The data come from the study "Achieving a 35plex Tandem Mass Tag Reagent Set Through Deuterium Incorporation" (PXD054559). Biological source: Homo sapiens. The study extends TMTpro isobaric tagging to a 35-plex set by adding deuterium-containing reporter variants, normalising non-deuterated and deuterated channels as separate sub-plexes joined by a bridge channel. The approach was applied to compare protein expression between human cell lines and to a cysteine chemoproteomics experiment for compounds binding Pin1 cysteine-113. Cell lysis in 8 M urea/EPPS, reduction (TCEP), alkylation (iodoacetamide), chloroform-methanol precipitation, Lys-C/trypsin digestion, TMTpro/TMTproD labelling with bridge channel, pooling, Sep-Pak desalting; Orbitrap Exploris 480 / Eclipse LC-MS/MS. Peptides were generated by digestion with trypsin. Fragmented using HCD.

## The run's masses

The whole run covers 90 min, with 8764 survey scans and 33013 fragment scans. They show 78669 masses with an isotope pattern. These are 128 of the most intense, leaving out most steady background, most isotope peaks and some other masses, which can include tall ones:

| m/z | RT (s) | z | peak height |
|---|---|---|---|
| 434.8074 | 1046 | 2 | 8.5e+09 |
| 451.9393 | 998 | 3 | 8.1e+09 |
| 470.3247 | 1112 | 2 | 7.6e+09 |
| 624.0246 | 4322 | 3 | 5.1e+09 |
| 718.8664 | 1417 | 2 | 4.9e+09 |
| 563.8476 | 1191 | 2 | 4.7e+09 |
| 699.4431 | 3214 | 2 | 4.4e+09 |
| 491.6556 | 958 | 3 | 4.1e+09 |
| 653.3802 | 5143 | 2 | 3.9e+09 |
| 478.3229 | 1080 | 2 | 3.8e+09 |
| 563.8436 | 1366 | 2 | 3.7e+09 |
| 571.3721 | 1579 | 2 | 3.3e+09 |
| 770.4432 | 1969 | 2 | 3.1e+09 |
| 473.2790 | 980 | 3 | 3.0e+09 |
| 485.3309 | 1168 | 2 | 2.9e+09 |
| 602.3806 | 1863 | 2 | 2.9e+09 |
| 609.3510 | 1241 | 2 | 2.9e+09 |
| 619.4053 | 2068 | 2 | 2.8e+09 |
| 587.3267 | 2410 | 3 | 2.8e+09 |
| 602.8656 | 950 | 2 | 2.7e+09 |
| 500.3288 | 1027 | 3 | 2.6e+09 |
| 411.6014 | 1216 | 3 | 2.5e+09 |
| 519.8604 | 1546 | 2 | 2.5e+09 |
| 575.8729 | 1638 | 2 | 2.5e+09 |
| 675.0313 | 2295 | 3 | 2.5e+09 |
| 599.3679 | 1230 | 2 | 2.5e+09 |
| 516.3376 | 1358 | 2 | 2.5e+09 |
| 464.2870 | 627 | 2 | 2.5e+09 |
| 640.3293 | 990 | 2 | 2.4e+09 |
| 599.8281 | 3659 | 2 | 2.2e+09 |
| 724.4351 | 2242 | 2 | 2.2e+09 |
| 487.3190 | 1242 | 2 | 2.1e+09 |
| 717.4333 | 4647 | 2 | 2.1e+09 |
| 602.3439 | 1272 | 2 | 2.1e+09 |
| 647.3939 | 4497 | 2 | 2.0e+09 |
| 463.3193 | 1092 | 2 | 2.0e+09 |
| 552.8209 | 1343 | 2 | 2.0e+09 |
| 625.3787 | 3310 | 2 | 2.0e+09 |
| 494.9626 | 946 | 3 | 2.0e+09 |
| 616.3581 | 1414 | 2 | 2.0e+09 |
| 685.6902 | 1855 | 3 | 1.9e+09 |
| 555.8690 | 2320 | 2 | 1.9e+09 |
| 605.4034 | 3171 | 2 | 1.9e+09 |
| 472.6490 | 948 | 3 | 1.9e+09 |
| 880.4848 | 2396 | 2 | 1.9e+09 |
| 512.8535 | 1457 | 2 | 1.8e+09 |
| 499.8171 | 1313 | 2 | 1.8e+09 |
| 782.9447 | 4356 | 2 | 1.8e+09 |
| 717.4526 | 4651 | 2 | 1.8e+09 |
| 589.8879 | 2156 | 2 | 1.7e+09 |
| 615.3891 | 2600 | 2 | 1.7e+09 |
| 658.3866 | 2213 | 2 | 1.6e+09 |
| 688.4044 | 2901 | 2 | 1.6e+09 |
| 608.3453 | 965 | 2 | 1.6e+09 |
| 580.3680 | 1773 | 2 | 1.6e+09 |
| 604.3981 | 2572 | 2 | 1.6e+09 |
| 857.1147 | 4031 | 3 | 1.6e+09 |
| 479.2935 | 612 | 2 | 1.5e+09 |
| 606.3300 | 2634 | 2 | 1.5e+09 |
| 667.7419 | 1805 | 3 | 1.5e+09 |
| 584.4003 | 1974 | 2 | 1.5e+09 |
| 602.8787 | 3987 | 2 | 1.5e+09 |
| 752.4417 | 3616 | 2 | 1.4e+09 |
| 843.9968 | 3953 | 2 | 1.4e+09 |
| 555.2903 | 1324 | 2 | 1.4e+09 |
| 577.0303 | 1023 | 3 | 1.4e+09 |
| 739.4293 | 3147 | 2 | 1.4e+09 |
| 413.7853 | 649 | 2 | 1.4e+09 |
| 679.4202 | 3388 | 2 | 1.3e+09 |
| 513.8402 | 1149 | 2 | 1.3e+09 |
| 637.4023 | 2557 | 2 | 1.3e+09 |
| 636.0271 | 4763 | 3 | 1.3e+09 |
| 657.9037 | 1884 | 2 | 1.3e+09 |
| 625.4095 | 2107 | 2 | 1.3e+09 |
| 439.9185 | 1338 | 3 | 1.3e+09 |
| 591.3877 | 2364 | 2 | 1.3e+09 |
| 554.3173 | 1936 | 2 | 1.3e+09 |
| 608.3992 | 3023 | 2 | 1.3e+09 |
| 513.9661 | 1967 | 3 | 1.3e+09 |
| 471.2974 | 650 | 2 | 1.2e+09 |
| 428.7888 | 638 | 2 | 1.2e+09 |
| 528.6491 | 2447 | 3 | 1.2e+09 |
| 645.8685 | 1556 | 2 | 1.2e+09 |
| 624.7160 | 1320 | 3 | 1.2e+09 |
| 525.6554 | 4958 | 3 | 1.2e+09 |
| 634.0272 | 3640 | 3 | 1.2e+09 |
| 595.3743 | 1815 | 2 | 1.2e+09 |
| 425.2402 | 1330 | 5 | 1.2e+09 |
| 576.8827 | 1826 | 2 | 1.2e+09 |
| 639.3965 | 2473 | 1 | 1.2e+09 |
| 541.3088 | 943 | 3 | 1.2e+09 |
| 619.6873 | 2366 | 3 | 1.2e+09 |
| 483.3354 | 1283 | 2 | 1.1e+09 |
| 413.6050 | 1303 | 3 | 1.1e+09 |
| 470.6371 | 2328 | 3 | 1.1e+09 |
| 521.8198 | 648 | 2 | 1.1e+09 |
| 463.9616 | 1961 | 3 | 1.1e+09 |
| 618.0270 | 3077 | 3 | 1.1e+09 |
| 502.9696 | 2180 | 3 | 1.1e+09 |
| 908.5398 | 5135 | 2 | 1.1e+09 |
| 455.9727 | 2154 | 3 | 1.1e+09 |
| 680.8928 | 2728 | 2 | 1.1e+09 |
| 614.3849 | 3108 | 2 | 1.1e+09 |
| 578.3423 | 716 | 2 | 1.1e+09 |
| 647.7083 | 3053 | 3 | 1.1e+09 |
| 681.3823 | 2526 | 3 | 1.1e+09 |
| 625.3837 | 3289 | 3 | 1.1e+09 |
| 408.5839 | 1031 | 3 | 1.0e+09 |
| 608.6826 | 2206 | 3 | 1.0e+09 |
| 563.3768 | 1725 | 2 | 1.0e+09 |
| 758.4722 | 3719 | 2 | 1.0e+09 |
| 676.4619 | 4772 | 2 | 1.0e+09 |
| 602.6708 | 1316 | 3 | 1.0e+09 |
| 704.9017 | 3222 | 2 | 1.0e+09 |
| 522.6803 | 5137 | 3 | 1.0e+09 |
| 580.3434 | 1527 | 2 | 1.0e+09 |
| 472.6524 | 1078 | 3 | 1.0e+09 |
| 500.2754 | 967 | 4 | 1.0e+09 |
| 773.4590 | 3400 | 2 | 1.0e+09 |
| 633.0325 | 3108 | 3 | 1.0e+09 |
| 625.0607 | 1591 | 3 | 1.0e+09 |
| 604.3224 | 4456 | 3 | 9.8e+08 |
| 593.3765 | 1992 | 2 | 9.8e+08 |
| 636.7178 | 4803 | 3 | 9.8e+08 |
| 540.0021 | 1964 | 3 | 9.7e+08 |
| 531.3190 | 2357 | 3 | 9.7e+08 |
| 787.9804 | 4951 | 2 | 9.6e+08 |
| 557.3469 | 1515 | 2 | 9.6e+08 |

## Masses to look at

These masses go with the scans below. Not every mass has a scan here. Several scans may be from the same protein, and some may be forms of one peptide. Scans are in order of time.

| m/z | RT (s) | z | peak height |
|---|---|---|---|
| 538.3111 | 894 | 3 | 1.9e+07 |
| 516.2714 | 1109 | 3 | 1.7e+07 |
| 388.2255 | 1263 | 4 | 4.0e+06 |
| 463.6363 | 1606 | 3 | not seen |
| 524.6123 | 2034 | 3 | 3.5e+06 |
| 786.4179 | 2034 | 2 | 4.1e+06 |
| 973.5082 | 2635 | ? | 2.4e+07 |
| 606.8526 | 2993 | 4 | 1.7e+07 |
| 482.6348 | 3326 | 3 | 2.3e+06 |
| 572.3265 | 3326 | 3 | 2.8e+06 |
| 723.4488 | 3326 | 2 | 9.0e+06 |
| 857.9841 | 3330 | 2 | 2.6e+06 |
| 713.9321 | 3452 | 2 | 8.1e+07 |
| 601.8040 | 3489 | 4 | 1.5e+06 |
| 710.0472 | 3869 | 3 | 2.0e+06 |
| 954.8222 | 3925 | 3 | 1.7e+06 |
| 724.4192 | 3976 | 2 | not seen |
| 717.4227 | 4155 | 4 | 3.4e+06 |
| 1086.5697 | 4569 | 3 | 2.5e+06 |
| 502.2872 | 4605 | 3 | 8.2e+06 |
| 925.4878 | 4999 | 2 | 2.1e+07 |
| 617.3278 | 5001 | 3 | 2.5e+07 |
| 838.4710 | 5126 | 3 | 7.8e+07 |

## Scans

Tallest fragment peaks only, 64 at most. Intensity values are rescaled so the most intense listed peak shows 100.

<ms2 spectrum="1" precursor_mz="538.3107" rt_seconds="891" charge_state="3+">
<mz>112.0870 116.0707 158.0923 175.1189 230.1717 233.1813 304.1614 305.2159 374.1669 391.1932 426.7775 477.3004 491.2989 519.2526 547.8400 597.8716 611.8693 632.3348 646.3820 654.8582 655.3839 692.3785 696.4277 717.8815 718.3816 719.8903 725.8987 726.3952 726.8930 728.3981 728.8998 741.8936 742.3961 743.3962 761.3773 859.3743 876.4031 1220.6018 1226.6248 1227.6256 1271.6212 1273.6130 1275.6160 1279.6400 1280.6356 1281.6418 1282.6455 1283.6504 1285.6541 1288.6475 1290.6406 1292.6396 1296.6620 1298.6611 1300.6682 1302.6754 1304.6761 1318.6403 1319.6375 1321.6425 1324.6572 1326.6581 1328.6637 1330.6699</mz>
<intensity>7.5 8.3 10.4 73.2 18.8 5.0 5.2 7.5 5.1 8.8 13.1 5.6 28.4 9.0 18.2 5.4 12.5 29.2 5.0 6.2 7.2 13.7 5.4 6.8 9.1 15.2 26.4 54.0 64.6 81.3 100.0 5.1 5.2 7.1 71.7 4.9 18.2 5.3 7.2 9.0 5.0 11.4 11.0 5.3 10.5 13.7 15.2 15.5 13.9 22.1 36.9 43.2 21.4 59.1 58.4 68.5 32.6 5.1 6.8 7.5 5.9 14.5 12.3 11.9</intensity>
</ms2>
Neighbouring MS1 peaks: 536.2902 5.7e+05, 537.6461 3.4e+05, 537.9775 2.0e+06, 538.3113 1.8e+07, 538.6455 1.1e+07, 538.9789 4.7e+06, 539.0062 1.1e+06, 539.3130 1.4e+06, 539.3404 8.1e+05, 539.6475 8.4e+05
Match: (+304.21)-K(+304.21)DELQSER
Assignment confidence: high, 99%
Alternative assignments: -
Protein: Structural maintenance of chromosomes protein 3 (SMC3, Q9UQE7)
Explained peaks: 175.1189 (y1); 304.1614 (y2); 391.1932 (y3); 519.2526 (y4); 632.3348 (y5); 761.3773 (y6); 876.4031 (y7); 426.7775 (b2^2+); 491.2989 (b3^2+); 547.8400 (b4^2+); 611.8693 (b5^2+); 655.3839 (b6^2+); 158.0923 (y1-NH3); 374.1669 (y3-NH3); 859.3743 (y7-NH3); 646.3820 (b6-H2O^2+); 112.0870 (imm. R-NH3); 305.2159 (tag ion)

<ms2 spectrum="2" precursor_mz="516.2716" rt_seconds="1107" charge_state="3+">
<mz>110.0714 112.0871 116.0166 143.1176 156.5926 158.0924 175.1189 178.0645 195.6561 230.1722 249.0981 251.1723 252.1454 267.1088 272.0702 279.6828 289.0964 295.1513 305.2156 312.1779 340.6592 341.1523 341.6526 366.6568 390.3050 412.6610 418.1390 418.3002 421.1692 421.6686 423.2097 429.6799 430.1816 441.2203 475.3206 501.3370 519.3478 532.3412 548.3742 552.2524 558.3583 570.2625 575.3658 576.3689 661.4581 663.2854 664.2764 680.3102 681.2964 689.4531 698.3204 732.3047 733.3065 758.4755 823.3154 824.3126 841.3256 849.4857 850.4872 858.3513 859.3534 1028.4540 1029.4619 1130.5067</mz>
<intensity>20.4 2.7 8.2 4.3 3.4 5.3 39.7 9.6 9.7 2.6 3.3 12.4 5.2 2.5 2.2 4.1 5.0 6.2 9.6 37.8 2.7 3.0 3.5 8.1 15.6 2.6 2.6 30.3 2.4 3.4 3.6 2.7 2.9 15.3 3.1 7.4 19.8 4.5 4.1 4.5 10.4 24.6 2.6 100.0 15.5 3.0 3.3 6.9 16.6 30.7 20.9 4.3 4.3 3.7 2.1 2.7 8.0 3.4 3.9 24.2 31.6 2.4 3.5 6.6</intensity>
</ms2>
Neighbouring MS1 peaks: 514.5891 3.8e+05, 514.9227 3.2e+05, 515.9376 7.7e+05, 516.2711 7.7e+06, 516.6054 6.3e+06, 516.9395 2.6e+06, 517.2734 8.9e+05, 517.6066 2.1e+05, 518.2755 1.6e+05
Match: (+304.21)-ITGLC(+57.02)QEEHR
Assignment confidence: high, 99%
Alternative assignments: -
Protein: Large ribosomal subunit protein mL66 (MRPS18A, Q9NVS2)
Explained peaks: 175.1189 (y1); 312.1779 (y2); 156.5926 (y2^2+); 441.2203 (y3); 570.2625 (y4); 698.3204 (y5); 858.3513 (y6); 429.6799 (y6^2+); 1028.4540 (y8); 418.3002 (b1); 519.3478 (b2); 576.3689 (b3); 689.4531 (b4); 849.4857 (b5); 158.0924 (y1-NH3); 295.1513 (y2-NH3); 423.2097 (y3-H2O); 552.2524 (y4-H2O); 680.3102 (y5-H2O); 681.2964 (y5-NH3); 340.6592 (y5-H2O^2+); 341.1523 (y5-NH3^2+); 841.3256 (y6-NH3); 421.1692 (y6-NH3^2+); 501.3370 (b2-H2O); 558.3583 (b3-H2O); 390.3050 (a1); 548.3742 (a3); 661.4581 (a4); 249.0981 (EH-H2O internal); 267.1088 (EH internal); 289.0964 (C(+57.02)Q internal); 418.1390 (C(+57.02)QE internal); 110.0714 (imm. H); 112.0871 (imm. R-NH3); 305.2156 (tag ion); 430.1816 (y6^2+ isotope)

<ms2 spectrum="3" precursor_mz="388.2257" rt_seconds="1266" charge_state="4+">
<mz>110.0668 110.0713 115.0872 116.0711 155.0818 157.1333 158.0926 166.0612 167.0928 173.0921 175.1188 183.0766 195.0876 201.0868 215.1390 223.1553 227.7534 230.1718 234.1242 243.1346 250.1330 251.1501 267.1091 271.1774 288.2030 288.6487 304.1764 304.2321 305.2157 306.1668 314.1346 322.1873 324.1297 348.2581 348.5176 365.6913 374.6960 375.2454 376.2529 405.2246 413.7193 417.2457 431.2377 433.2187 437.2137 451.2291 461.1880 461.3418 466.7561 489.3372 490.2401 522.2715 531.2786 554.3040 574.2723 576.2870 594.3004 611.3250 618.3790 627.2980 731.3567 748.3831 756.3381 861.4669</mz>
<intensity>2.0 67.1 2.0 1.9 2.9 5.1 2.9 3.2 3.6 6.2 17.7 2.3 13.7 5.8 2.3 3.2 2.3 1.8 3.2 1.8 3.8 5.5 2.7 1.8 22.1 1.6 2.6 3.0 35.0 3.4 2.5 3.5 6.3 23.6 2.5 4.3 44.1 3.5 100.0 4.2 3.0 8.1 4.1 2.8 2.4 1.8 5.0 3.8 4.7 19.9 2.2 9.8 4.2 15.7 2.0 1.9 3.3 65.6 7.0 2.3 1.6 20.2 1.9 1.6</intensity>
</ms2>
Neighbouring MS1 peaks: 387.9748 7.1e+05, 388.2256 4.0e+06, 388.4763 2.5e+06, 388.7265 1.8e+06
Match: (+304.21)-AIEALHGHELR
Assignment confidence: high, 99%
Alternative assignments: -
Protein: RNA-binding protein 14 (RBM14, Q96PK6)
Explained peaks: 175.1188 (y1); 288.2030 (y2); 417.2457 (y3); 554.3040 (y4); 611.3250 (y5); 306.1668 (y5^2+); 748.3831 (y6); 374.6960 (y6^2+); 250.1330 (y6^3+); 861.4669 (y7); 431.2377 (y7^2+); 466.7561 (y8^2+); 531.2786 (y9^2+); 376.2529 (b1); 489.3372 (b2); 618.3790 (b3); 158.0926 (y1-NH3); 271.1774 (y2-NH3); 594.3004 (y5-NH3); 731.3567 (y6-NH3); 365.6913 (y6-H2O^2+); 522.2715 (y9-H2O^2+); 348.2581 (a1); 461.3418 (a2); 167.0928 (HG-CO internal); 173.0921 (EA-CO internal); 183.0766 (EA-H2O internal); 195.0876 (HG internal); 201.0868 (EA internal); 215.1390 (IE-CO internal); 223.1553 (LH-CO internal); 243.1346 (IE internal); 251.1501 (LH internal); 267.1091 (HE internal); 322.1873 (ALH internal); 324.1297 (GHE internal); 437.2137 (GHEL internal); 451.2291 (EALH internal); 461.1880 (HGHE internal); 110.0713 (imm. H); 305.2157 (tag ion)

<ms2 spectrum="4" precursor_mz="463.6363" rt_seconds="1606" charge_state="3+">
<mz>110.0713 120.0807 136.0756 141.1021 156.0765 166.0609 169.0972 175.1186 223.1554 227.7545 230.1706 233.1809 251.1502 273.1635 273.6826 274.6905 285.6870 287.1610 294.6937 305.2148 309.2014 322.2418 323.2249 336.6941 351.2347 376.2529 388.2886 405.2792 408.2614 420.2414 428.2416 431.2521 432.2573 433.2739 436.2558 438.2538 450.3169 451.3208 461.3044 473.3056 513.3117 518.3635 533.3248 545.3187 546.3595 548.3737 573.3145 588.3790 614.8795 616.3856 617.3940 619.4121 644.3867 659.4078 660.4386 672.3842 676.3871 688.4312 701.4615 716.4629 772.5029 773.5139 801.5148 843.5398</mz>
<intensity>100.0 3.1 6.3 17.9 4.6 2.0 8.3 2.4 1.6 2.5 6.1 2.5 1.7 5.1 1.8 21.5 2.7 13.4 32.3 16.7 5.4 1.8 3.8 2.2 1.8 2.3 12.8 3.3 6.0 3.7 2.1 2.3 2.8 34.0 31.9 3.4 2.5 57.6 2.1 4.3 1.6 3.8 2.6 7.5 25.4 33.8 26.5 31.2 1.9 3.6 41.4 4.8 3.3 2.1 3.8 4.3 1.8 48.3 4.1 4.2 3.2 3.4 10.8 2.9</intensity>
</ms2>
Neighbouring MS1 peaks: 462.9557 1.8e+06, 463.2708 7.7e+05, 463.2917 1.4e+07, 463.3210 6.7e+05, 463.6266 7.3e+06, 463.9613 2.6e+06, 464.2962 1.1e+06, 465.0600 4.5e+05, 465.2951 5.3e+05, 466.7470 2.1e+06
Match: (+304.21)-QIAAIHK(+304.21)
Assignment confidence: high, 99%
Alternative assignments: -
Protein: Structural maintenance of chromosomes protein 3 (SMC3, Q9UQE7)
Explained peaks: 451.3208 (y1); 588.3790 (y2); 294.6937 (y2^2+); 701.4615 (y3); 351.2347 (y3^2+); 772.5029 (y4); 843.5398 (y5); 433.2739 (b1); 546.3595 (b2); 617.3940 (b3); 688.4312 (b4); 801.5148 (b5); 405.2792 (a1); 518.3635 (a2); 660.4386 (a4); 223.1554 (IH-CO internal); 251.1502 (IH internal); 110.0713 (imm. H); 305.2148 (tag ion)

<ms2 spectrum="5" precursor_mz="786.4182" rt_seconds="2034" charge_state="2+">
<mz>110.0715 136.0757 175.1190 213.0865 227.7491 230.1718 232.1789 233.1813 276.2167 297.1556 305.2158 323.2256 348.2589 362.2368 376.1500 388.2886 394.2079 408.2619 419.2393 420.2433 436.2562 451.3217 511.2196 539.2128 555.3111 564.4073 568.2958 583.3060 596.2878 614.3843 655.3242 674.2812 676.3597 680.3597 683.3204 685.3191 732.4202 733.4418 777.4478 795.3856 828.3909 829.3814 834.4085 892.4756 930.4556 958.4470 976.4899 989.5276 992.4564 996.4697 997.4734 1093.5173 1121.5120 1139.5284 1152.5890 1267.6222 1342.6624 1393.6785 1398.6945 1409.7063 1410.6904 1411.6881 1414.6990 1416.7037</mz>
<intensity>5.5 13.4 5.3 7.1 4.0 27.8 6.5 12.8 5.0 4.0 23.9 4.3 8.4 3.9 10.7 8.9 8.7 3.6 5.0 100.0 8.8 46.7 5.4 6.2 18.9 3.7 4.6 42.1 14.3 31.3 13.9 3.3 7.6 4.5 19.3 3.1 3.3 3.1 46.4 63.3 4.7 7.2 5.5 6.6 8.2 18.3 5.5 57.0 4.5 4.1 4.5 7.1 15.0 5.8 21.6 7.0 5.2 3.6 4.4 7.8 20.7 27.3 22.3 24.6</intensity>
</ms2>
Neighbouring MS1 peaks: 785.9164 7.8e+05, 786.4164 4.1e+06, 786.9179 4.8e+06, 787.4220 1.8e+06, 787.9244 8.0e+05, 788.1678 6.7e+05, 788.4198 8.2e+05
Match: (+304.21)-DYPDYYK(+304.21)
Assignment confidence: high, 99%
Alternative assignments: -
Protein: Protein polybromo-1 (PBRM1, Q86U86)
Explained peaks: 451.3217 (y1); 614.3843 (y2); 777.4478 (y3); 892.4756 (y4); 989.5276 (y5); 1152.5890 (y6); 420.2433 (b1); 583.3060 (b2); 680.3597 (b3); 795.3856 (b4); 958.4470 (b5); 1121.5120 (b6); 555.3111 (a2); 930.4556 (a5); 1093.5173 (a6); 213.0865 (PD internal); 376.1500 (YPD internal); 539.2128 (YPDY internal); 136.0757 (imm. Y); 305.2158 (tag ion)

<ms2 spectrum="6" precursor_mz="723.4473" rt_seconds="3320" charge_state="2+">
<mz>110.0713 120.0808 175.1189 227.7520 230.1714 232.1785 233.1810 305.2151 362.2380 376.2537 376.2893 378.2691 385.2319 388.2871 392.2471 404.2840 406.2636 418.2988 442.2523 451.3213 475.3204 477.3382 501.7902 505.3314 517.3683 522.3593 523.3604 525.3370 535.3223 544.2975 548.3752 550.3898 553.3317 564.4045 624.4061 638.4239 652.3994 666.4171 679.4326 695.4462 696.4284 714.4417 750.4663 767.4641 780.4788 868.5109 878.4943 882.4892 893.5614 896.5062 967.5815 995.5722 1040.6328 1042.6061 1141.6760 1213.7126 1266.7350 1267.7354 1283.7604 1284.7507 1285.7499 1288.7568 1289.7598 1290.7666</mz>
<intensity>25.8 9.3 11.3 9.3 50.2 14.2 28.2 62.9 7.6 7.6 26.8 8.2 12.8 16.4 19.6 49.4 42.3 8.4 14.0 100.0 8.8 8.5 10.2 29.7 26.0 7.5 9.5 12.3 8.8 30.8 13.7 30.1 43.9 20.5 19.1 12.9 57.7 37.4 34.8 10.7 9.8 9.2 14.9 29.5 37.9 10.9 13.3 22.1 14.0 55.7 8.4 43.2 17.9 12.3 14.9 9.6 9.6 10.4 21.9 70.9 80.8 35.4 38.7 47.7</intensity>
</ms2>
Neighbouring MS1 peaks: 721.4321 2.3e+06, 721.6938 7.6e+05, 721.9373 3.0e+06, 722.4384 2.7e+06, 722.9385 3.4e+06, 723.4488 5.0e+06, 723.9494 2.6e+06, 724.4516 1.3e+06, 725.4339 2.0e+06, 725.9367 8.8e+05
Match: (+304.21)-TFLTEVK(+304.21)
Assignment confidence: high, 99%
Alternative assignments: -
Protein: LIM domain kinase 2 (LIMK2, P53671)
Explained peaks: 451.3213 (y1); 550.3898 (y2); 679.4326 (y3); 780.4788 (y4); 893.5614 (y5); 1040.6328 (y6); 406.2636 (b1); 553.3317 (b2); 666.4171 (b3); 767.4641 (b4); 896.5062 (b5); 995.5722 (b6); 535.3223 (b2-H2O); 878.4943 (b5-H2O); 378.2691 (a1); 525.3370 (a2); 638.4239 (a3); 868.5109 (a5); 967.5815 (a6); 714.4417 (precursor-H2O^2+); 120.0808 (imm. F); 305.2151 (tag ion)

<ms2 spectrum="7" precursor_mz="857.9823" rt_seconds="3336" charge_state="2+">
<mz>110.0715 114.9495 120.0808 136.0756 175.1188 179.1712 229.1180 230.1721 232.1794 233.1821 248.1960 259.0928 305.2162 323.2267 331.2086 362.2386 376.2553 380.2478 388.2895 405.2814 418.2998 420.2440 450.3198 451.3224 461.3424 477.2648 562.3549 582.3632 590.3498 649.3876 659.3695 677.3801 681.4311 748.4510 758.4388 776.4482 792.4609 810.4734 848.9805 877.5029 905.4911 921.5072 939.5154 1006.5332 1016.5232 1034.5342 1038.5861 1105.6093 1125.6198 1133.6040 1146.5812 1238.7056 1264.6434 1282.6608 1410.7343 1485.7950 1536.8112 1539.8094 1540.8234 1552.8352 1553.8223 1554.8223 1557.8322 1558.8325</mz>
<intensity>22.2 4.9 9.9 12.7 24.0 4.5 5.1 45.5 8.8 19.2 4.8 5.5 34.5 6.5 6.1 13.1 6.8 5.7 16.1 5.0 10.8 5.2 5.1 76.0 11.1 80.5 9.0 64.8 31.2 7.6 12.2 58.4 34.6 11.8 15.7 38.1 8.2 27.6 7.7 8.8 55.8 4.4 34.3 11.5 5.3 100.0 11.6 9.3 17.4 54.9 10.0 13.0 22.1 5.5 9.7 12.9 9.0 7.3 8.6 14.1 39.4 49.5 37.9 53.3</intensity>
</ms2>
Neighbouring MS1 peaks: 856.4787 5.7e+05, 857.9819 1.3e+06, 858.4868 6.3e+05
Match: (+304.21)-GDLSVEEVMK(+304.21)
Assignment confidence: high, 99%
Alternative assignments: -
Protein: Uncharacterized protein KIAA1143 (KIAA1143, Q96AT1)
Explained peaks: 451.3224 (y1); 582.3632 (y2); 681.4311 (y3); 810.4734 (y4); 939.5154 (y5); 1038.5861 (y6); 1125.6198 (y7); 1238.7056 (y8); 362.2386 (b1); 477.2648 (b2); 590.3498 (b3); 677.3801 (b4); 776.4482 (b5); 905.4911 (b6); 1034.5342 (b7); 1133.6040 (b8); 1264.6434 (b9); 792.4609 (y4-H2O); 921.5072 (y5-H2O); 659.3695 (b4-H2O); 758.4388 (b5-H2O); 1016.5232 (b7-H2O); 562.3549 (a3); 649.3876 (a4); 748.4510 (a5); 877.5029 (a6); 1105.6093 (a8); 848.9805 (precursor-H2O^2+); 229.1180 (DL internal); 259.0928 (EE internal); 305.2162 (tag ion)

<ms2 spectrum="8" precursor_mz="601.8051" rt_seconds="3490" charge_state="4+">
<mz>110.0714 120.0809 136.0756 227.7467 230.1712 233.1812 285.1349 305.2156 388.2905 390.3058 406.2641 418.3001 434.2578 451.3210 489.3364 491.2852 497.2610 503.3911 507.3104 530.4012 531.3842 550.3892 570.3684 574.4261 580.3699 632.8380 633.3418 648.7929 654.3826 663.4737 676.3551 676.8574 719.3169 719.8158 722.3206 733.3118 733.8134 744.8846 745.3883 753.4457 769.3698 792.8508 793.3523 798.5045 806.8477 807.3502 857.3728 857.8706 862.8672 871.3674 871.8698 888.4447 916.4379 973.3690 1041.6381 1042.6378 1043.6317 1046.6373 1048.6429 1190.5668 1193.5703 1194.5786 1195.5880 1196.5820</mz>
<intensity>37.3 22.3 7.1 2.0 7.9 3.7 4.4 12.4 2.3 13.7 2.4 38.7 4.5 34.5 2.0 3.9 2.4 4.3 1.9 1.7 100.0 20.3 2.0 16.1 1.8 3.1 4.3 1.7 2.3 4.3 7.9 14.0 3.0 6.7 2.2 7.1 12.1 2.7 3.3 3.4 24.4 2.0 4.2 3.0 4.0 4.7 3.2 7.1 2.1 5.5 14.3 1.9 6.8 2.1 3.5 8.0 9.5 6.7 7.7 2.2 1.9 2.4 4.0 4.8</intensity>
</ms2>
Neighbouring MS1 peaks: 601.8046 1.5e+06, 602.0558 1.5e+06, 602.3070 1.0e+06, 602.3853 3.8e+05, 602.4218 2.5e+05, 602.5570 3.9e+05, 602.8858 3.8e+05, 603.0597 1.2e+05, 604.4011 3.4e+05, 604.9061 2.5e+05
Match: (+304.21)-EGYDFHSSSEFEIVK(+304.21) with a sodium ion in place of a proton (+21.982 Da) (unlocalised)
Assignment confidence: fairly high, 90%
Alternative assignments: -
Protein: Alpha-centractin (ACTR1A, P61163)
Explained peaks: 451.3210 (y1); 550.3892 (y2); 663.4737 (y3); 632.8380 (y8^2+); 676.3551 (y9^2+); 744.8846 (y10^2+); 434.2578 (b1); 769.3698 (b4); 916.4379 (b5); 733.3118 (b10^2+); 806.8477 (b11^2+); 871.3674 (b12^2+); 648.7929 (b9-H2O^2+); 406.2641 (a1); 888.4447 (a5); 110.0714 (imm. H); 120.0809 (imm. F); 136.0756 (imm. Y); 305.2156 (tag ion); 633.3418 (y8^2+ isotope); 733.8134 (b10^2+ isotope); 745.3883 (y10^2+ isotope); 807.3502 (b11^2+ isotope)

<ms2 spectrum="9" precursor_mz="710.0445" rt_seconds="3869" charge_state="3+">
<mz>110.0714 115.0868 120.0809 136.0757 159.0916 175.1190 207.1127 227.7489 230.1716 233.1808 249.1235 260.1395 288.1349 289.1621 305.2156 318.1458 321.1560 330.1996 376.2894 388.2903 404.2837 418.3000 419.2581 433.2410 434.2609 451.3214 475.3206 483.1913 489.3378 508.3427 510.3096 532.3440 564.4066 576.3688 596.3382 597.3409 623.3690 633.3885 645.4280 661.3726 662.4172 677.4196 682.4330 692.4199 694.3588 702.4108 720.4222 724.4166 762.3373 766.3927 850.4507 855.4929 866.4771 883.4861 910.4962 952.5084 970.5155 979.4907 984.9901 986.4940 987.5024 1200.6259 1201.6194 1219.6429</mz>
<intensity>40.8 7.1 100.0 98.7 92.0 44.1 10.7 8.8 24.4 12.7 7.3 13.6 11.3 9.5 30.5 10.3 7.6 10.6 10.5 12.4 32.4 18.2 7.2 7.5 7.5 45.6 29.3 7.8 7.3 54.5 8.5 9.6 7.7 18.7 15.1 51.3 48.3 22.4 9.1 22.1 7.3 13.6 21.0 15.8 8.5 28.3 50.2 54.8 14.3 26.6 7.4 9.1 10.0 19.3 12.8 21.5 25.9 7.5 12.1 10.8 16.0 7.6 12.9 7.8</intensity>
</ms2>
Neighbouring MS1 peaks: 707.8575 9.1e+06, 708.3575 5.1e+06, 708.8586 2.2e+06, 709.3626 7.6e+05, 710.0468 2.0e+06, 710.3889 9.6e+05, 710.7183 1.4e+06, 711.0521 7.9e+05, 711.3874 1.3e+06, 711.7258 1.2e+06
Match: (+304.21)-VATGSYSFTWTDGK(+304.21)
Assignment confidence: high, 99%
Alternative assignments: -
Protein: Protein FAM83D (FAM83D, Q9H4H8)
Explained peaks: 451.3214 (y1); 508.3427 (y2); 623.3690 (y3); 724.4166 (y4); 910.4962 (y5); 404.2837 (b1); 475.3206 (b2); 576.3688 (b3); 633.3885 (b4); 720.4222 (b5); 883.4861 (b6); 970.5155 (b7); 702.4108 (b5-H2O); 952.5084 (b7-H2O); 1200.6259 (b9-H2O); 376.2894 (a1); 855.4929 (a6); 249.1235 (FT internal); 260.1395 (TW-CO internal); 288.1349 (TW internal); 120.0809 (imm. F); 136.0757 (imm. Y); 159.0916 (imm. W); 305.2156 (tag ion)

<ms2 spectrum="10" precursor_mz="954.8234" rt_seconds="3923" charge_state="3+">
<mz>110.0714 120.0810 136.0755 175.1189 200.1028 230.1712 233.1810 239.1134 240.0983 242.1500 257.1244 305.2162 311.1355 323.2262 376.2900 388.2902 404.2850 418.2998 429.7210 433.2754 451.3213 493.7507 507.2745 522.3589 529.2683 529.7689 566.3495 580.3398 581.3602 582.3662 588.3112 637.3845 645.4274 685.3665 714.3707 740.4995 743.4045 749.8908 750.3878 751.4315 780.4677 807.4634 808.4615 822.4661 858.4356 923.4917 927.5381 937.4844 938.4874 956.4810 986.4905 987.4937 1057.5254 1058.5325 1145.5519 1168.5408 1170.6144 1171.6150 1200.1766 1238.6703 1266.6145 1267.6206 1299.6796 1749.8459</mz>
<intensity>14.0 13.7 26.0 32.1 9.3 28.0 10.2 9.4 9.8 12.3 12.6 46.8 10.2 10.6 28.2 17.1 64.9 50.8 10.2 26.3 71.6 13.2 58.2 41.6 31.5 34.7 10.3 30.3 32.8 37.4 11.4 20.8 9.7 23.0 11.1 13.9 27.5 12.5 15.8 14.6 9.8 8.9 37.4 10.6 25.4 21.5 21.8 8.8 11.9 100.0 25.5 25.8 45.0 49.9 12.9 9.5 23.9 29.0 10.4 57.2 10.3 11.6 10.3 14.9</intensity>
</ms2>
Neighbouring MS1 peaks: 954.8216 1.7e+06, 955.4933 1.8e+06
Match: (+304.21)-QFYDQALQQAVVDDDANN(+0.98)AK(+304.21)
Assignment confidence: high, 98%
Alternative assignments: -
Protein: CD81 antigen (CD81, P60033)
Explained peaks: 451.3213 (y1); 522.3589 (y2); 637.3845 (y3); 751.4315 (y4); 822.4661 (y5); 937.4844 (y6); 1266.6145 (y9); 433.2754 (b1); 580.3398 (b2); 743.4045 (b3); 858.4356 (b4); 986.4905 (b5); 1057.5254 (b6); 1170.6144 (b7); 120.0810 (imm. F); 136.0755 (imm. Y); 305.2162 (tag ion); 987.4937 (b5 isotope); 1058.5325 (b6 isotope); 1171.6150 (b7 isotope); 1267.6206 (y9 isotope)

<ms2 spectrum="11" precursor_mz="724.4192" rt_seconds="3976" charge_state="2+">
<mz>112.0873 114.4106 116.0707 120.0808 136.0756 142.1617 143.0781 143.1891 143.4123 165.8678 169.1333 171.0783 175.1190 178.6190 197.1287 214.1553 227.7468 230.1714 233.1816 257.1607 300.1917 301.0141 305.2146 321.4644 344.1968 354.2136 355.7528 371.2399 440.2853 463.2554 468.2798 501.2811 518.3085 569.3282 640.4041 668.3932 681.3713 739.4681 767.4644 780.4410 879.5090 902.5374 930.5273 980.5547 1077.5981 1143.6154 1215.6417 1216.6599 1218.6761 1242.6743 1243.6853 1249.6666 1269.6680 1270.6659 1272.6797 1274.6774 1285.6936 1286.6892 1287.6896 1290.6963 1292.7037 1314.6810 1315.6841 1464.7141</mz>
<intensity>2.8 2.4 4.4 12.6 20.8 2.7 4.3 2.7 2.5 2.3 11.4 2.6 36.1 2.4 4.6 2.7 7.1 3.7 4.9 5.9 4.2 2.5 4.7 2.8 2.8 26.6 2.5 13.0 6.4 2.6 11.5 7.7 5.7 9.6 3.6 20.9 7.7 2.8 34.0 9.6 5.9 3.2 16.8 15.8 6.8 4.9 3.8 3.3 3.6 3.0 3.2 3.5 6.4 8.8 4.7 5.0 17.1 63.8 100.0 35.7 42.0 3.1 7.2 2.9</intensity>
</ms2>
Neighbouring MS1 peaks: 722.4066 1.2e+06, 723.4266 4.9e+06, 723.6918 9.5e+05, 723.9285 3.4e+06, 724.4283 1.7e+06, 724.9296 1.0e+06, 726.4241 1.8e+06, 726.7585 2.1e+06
Match: (+304.21)-YTVVYFPVR
Assignment confidence: high, 99%
Alternative assignments: -
Protein: Glutathione S-transferase P (GSTP1, P09211)
Explained peaks: 175.1190 (y1); 371.2399 (y3); 518.3085 (y4); 681.3713 (y5); 780.4410 (y6); 879.5090 (y7); 980.5547 (y8); 468.2798 (b1); 569.3282 (b2); 668.3932 (b3); 767.4644 (b4); 930.5273 (b5); 1077.5981 (b6); 257.1607 (y2-NH3); 354.2136 (y3-NH3); 501.2811 (y4-NH3); 440.2853 (a1); 640.4041 (a3); 739.4681 (a4); 902.5374 (a5); 169.1333 (PV-CO internal); 197.1287 (PV internal); 300.1917 (TVV internal); 344.1968 (FPV internal); 463.2554 (TVVY internal); 112.0873 (imm. R-NH3); 120.0808 (imm. F); 136.0756 (imm. Y); 305.2146 (tag ion)

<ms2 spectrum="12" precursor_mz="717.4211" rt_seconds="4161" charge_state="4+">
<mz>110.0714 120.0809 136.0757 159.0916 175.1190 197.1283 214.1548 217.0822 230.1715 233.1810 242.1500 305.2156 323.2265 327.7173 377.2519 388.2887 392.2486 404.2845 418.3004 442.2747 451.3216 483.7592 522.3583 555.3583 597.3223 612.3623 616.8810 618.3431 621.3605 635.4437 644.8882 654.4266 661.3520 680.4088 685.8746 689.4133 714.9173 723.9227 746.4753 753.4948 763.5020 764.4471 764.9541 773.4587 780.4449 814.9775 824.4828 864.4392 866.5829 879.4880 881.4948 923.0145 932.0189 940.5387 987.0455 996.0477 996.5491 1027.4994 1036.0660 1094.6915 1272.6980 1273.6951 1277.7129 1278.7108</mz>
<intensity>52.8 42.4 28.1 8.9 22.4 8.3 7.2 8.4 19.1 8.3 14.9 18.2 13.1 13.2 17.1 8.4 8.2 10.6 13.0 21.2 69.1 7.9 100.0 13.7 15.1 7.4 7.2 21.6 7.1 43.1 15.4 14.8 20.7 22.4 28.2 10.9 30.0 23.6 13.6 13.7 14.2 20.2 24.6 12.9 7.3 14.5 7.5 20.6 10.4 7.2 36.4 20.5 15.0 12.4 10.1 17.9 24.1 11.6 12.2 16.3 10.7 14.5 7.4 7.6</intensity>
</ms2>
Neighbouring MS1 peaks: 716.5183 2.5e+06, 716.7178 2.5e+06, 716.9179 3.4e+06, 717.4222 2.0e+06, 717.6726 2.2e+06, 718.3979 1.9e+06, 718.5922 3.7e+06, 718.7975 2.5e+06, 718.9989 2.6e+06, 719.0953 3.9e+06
Match: (+304.21)-HIVVILDHGASVTDTQLQIAK(+304.21)
Assignment confidence: high, 99%
Alternative assignments: -
Protein: VWFA and cache domain-containing protein 1 (CACHD1, Q5VU97)
Explained peaks: 451.3216 (y1); 522.3583 (y2); 635.4437 (y3); 763.5020 (y4); 442.2747 (b1); 555.3583 (b2); 654.4266 (b3); 327.7173 (b3^2+); 753.4948 (b4); 377.2519 (b4^2+); 866.5829 (b5); 1094.6915 (b7); 644.8882 (b9^2+); 680.4088 (b10^2+); 723.9227 (b11^2+); 773.4587 (b12^2+); 881.4948 (b14^2+); 932.0189 (b15^2+); 996.0477 (b16^2+); 746.4753 (y4-NH3); 714.9173 (b11-H2O^2+); 764.4471 (b12-H2O^2+); 814.9775 (b13-H2O^2+); 923.0145 (b15-H2O^2+); 987.0455 (b16-H2O^2+); 214.1548 (QL-CO internal); 217.0822 (TD internal); 242.1500 (QL internal); 110.0714 (imm. H); 305.2156 (tag ion); 764.9541 (b12-H2O^2+ isotope); 996.5491 (b16^2+ isotope)

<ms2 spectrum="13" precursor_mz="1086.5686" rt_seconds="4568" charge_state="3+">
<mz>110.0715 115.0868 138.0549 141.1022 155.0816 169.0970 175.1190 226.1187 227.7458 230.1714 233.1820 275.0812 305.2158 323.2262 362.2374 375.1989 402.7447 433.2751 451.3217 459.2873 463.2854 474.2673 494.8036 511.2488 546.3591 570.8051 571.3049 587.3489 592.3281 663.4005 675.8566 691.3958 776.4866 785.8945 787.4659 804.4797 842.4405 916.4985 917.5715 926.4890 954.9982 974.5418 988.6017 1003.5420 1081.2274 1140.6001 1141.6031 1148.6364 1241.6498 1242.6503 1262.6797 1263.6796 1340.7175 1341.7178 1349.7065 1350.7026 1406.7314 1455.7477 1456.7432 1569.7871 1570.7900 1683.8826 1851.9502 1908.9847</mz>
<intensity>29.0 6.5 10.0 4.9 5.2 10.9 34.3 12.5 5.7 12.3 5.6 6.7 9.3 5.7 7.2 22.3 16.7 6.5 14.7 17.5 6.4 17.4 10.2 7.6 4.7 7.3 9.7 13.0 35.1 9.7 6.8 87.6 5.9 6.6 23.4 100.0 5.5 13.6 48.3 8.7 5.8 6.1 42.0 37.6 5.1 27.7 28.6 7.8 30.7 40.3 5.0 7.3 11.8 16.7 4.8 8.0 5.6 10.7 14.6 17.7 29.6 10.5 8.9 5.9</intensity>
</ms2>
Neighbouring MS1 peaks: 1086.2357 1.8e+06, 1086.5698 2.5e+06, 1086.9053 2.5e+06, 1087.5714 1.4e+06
Match: (+304.21)-GTEVILAC(+57.02)NSGPALN(+0.98)DVTHSESLIVAER
Assignment confidence: medium, 75%
Alternative assignments: (+304.21)-GTEVILAC(+57.02)NSGPALNDVTHSESLIVAER via the M+1 peak, very low, 10%
Deamidation and a 13C precursor both add about 1 Da.
Protein: 4'-phosphopantetheine phosphatase (PANK4, Q9NVE7)
Explained peaks, taking the likeliest candidate: 175.1190 (y1); 375.1989 (y3); 474.2673 (y4); 587.3489 (y5); 787.4659 (y7); 916.4985 (y8); 1003.5420 (y9); 1140.6001 (y10); 570.8051 (y10^2+); 1241.6498 (y11); 1340.7175 (y12); 1455.7477 (y13); 1570.7900 (y14); 785.8945 (y14^2+); 1683.8826 (y15); 842.4405 (y15^2+); 1851.9502 (y17); 926.4890 (y17^2+); 1908.9847 (y18); 954.9982 (y18^2+); 362.2374 (b1); 463.2854 (b2); 592.3281 (b3); 691.3958 (b4); 804.4797 (b5); 917.5715 (b6); 988.6017 (b7); 1148.6364 (b8); 1262.6797 (b9); 1349.7065 (b10); 1406.7314 (b11); 663.4005 (a4); 776.4866 (a5); 141.1022 (PA-CO internal); 155.0816 (GP internal); 169.0970 (PA internal); 226.1187 (GPA internal); 275.0812 (C(+57.02)N internal); 110.0715 (imm. H); 305.2158 (tag ion); 571.3049 (y10^2+ isotope); 1141.6031 (y10 isotope); 1242.6503 (y11 isotope); 1263.6796 (b9 isotope); 1341.7178 (y12 isotope); 1456.7432 (y13 isotope)

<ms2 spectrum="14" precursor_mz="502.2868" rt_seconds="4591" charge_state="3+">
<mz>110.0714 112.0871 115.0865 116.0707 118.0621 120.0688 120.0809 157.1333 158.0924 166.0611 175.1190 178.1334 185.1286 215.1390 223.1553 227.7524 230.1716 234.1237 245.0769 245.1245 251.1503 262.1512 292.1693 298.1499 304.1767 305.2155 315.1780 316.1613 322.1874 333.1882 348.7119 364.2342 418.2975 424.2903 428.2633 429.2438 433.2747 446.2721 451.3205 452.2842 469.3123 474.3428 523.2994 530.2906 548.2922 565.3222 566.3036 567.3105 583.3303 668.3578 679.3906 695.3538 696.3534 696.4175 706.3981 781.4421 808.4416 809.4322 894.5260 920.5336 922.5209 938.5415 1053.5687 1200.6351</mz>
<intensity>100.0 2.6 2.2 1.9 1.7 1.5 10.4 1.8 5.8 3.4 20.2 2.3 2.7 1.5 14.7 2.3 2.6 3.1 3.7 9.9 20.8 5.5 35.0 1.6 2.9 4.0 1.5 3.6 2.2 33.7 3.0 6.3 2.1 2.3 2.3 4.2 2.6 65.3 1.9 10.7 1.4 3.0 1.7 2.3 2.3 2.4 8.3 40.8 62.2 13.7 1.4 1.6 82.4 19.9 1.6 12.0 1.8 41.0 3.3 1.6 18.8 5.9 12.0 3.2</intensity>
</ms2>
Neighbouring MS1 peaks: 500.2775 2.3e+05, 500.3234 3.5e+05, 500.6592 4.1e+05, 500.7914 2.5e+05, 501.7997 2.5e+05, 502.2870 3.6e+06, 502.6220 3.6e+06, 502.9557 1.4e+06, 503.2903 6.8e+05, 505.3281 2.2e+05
Match: (+304.21)-FDELLHLASR
Assignment confidence: high, 99%
Alternative assignments: -
Protein: 4'-phosphopantetheine phosphatase (PANK4, Q9NVE7)
Explained peaks: 175.1190 (y1); 262.1512 (y2); 333.1882 (y3); 446.2721 (y4); 583.3303 (y5); 292.1693 (y5^2+); 696.4175 (y6); 348.7119 (y6^2+); 938.5415 (y8); 1053.5687 (y9); 452.2842 (b1); 567.3105 (b2); 696.3534 (b3); 809.4322 (b4); 922.5209 (b5); 530.2906 (b6^2+); 158.0924 (y1-NH3); 245.1245 (y2-NH3); 315.1780 (y3-H2O); 316.1613 (y3-NH3); 428.2633 (y4-H2O); 429.2438 (y4-NH3); 565.3222 (y5-H2O); 566.3036 (y5-NH3); 679.3906 (y6-NH3); 920.5336 (y8-H2O); 424.2903 (a1); 668.3578 (a3); 781.4421 (a4); 894.5260 (a5); 157.1333 (LA-CO internal); 185.1286 (LA internal); 223.1553 (LH-CO internal); 245.0769 (DE internal); 251.1503 (LH internal); 322.1874 (HLA internal); 364.2342 (LLH internal); 110.0714 (imm. H); 112.0871 (imm. R-NH3); 120.0809 (imm. F); 305.2155 (tag ion)

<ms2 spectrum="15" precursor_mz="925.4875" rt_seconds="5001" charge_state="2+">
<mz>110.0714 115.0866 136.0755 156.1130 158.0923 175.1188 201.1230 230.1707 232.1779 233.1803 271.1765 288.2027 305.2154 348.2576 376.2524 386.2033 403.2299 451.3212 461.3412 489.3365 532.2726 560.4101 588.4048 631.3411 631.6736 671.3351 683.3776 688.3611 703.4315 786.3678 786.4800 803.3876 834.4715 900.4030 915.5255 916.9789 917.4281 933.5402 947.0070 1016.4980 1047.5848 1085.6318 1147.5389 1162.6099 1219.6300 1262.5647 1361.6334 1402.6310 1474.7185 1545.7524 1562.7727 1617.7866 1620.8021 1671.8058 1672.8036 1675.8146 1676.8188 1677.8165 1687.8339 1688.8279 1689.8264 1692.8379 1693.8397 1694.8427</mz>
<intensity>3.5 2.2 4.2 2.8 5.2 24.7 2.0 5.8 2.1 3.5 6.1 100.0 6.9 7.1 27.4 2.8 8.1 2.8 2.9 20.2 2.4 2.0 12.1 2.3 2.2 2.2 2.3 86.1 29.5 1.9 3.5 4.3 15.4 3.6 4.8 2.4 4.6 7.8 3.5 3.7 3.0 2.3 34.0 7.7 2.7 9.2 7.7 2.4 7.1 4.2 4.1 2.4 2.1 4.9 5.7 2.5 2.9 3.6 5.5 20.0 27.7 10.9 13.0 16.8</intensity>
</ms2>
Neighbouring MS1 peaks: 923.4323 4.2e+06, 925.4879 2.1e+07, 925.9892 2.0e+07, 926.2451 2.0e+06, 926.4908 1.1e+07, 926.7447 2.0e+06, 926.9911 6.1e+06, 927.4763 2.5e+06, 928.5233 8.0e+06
Match: (+304.21)-ALVDMVNDGVEDLR
Assignment confidence: high, 99%
Alternative assignments: -
Protein: Glutathione S-transferase P (GSTP1, P09211)
Explained peaks: 175.1188 (y1); 288.2027 (y2); 403.2299 (y3); 532.2726 (y4); 631.3411 (y5); 688.3611 (y6); 803.3876 (y7); 917.4281 (y8); 1016.4980 (y9); 1147.5389 (y10); 1262.5647 (y11); 1361.6334 (y12); 1474.7185 (y13); 376.2524 (b1); 489.3365 (b2); 588.4048 (b3); 703.4315 (b4); 834.4715 (b5); 933.5402 (b6); 1047.5848 (b7); 1162.6099 (b8); 1219.6300 (b9); 1562.7727 (b12); 158.0923 (y1-NH3); 271.1765 (y2-NH3); 386.2033 (y3-NH3); 671.3351 (y6-NH3); 786.3678 (y7-NH3); 900.4030 (y8-NH3); 915.5255 (b6-H2O); 1545.7524 (b12-NH3); 348.2576 (a1); 461.3412 (a2); 560.4101 (a3); 916.9789 (precursor-NH3^2+); 305.2154 (tag ion)

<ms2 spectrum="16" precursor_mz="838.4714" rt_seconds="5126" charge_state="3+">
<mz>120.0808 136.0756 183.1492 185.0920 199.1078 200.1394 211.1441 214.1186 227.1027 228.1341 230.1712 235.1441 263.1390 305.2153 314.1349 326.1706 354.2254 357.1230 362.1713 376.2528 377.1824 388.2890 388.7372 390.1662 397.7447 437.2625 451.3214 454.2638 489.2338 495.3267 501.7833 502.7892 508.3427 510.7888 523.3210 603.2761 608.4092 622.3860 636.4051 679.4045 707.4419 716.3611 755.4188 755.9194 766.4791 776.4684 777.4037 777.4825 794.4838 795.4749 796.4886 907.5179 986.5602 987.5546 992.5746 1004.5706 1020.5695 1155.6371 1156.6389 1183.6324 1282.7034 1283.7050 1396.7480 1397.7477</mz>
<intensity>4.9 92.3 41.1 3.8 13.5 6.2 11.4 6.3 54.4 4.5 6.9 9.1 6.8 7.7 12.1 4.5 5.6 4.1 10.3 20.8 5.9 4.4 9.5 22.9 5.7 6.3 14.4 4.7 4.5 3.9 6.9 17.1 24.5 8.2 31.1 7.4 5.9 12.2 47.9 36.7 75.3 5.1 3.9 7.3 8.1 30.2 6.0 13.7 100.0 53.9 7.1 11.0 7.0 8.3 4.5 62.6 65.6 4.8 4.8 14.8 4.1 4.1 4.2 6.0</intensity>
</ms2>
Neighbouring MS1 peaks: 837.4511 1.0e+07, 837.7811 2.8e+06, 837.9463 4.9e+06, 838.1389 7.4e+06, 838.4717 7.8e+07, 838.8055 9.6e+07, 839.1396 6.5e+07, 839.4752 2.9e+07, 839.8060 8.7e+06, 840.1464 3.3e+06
Match: (+304.21)-AFLASPEYVNLPIN(+0.98)GNGK(+304.21)
Assignment confidence: high, 98%
Alternative assignments: -
Protein: Glutathione S-transferase P (GSTP1, P09211)
Explained peaks: 451.3214 (y1); 508.3427 (y2); 622.3860 (y3); 679.4045 (y4); 907.5179 (y6); 454.2638 (y6^2+); 1004.5706 (y7); 502.7892 (y7^2+); 376.2528 (b1); 523.3210 (b2); 636.4051 (b3); 707.4419 (b4); 1020.5695 (b7); 1183.6324 (b8); 1282.7034 (b9); 1396.7480 (b10); 777.4037 (y5-NH3); 776.4684 (b5-H2O); 495.3267 (a2); 608.4092 (a3); 992.5746 (a7); 1155.6371 (a8); 183.1492 (LP-CO internal); 185.0920 (SP internal); 199.1078 (PE-CO internal); 200.1394 (NL-CO internal); 211.1441 (LP internal); 214.1186 (VN internal); 227.1027 (PE internal); 228.1341 (NL internal); 235.1441 (YV-CO internal); 263.1390 (YV internal); 314.1349 (SPE internal); 326.1706 (PIN(+0.98) internal); 377.1824 (YVN internal); 390.1662 (PEY internal); 489.2338 (PEYV internal); 603.2761 (PEYVN internal); 716.3611 (PEYVNL internal); 120.0808 (imm. F); 136.0756 (imm. Y); 305.2153 (tag ion); 1156.6389 (a8 isotope); 1283.7050 (b9 isotope); 1397.7477 (b10 isotope)

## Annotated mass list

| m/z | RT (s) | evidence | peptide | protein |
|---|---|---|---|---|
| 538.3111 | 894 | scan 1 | (+304.21)-K(+304.21)DELQSER | SMC3 |
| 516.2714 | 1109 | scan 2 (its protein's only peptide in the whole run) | (+304.21)-ITGLC(+57.02)QEEHR | MRPS18A (rests on one peptide) |
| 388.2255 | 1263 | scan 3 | (+304.21)-AIEALHGHELR | RBM14 |
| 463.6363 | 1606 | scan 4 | (+304.21)-QIAAIHK(+304.21) | SMC3 |
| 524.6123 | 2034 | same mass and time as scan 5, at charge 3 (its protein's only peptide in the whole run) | (+304.21)-DYPDYYK(+304.21) | PBRM1 (rests on one peptide) |
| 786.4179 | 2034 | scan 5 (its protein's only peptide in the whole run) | (+304.21)-DYPDYYK(+304.21) | PBRM1 (rests on one peptide) |
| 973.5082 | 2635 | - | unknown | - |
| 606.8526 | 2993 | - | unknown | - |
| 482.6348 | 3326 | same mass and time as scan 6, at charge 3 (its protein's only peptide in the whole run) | (+304.21)-TFLTEVK(+304.21) | LIMK2 (rests on one peptide) |
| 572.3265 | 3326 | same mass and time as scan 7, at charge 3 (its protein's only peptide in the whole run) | (+304.21)-GDLSVEEVMK(+304.21) | KIAA1143 (rests on one peptide) |
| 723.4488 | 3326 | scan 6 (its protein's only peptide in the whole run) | (+304.21)-TFLTEVK(+304.21) | LIMK2 (rests on one peptide) |
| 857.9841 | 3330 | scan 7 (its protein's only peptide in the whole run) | (+304.21)-GDLSVEEVMK(+304.21) | KIAA1143 (rests on one peptide) |
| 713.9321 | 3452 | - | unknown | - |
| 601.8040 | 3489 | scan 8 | (+304.21)-EGYDFHSSSEFEIVK(+304.21) with a sodium ion in place of a proton (+21.982 Da); the site is not settled | ACTR1A |
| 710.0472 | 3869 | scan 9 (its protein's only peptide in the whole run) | (+304.21)-VATGSYSFTWTDGK(+304.21) | FAM83D (rests on one peptide) |
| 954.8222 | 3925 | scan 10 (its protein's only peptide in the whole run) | (+304.21)-QFYDQALQQAVVDDDANN(+0.98)AK(+304.21) | CD81 (rests on one peptide) |
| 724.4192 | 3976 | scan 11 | (+304.21)-YTVVYFPVR | GSTP1 |
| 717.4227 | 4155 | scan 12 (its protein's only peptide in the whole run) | (+304.21)-HIVVILDHGASVTDTQLQIAK(+304.21) | CACHD1 (rests on one peptide) |
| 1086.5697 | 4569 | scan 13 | (+304.21)-GTEVILAC(+57.02)NSGPALN(+0.98)DVTHSESLIVAER (uncertain) | PANK4 |
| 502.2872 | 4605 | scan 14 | (+304.21)-FDELLHLASR | PANK4 |
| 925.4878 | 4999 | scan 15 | (+304.21)-ALVDMVNDGVEDLR | GSTP1 |
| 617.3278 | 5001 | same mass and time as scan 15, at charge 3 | (+304.21)-ALVDMVNDGVEDLR | GSTP1 |
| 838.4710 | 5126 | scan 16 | (+304.21)-AFLASPEYVNLPIN(+0.98)GNGK(+304.21) | GSTP1 |

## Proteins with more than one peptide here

- Scans 1 and 4: 2 peptides of Structural maintenance of chromosomes protein 3 (SMC3, Q9UQE7). These scans cover residues 412-418 and 462-469 of its 1217 residues.
- Scans 11, 15 and 16: 3 peptides of Glutathione S-transferase P (GSTP1, P09211). These scans cover residues 4-12, 88-101 and 192-209 of its 210 residues.
- Scans 13 and 14: 2 peptides of 4'-phosphopantetheine phosphatase (PANK4, Q9NVE7). These scans cover residues 235-244 and 644-671 of its 773 residues.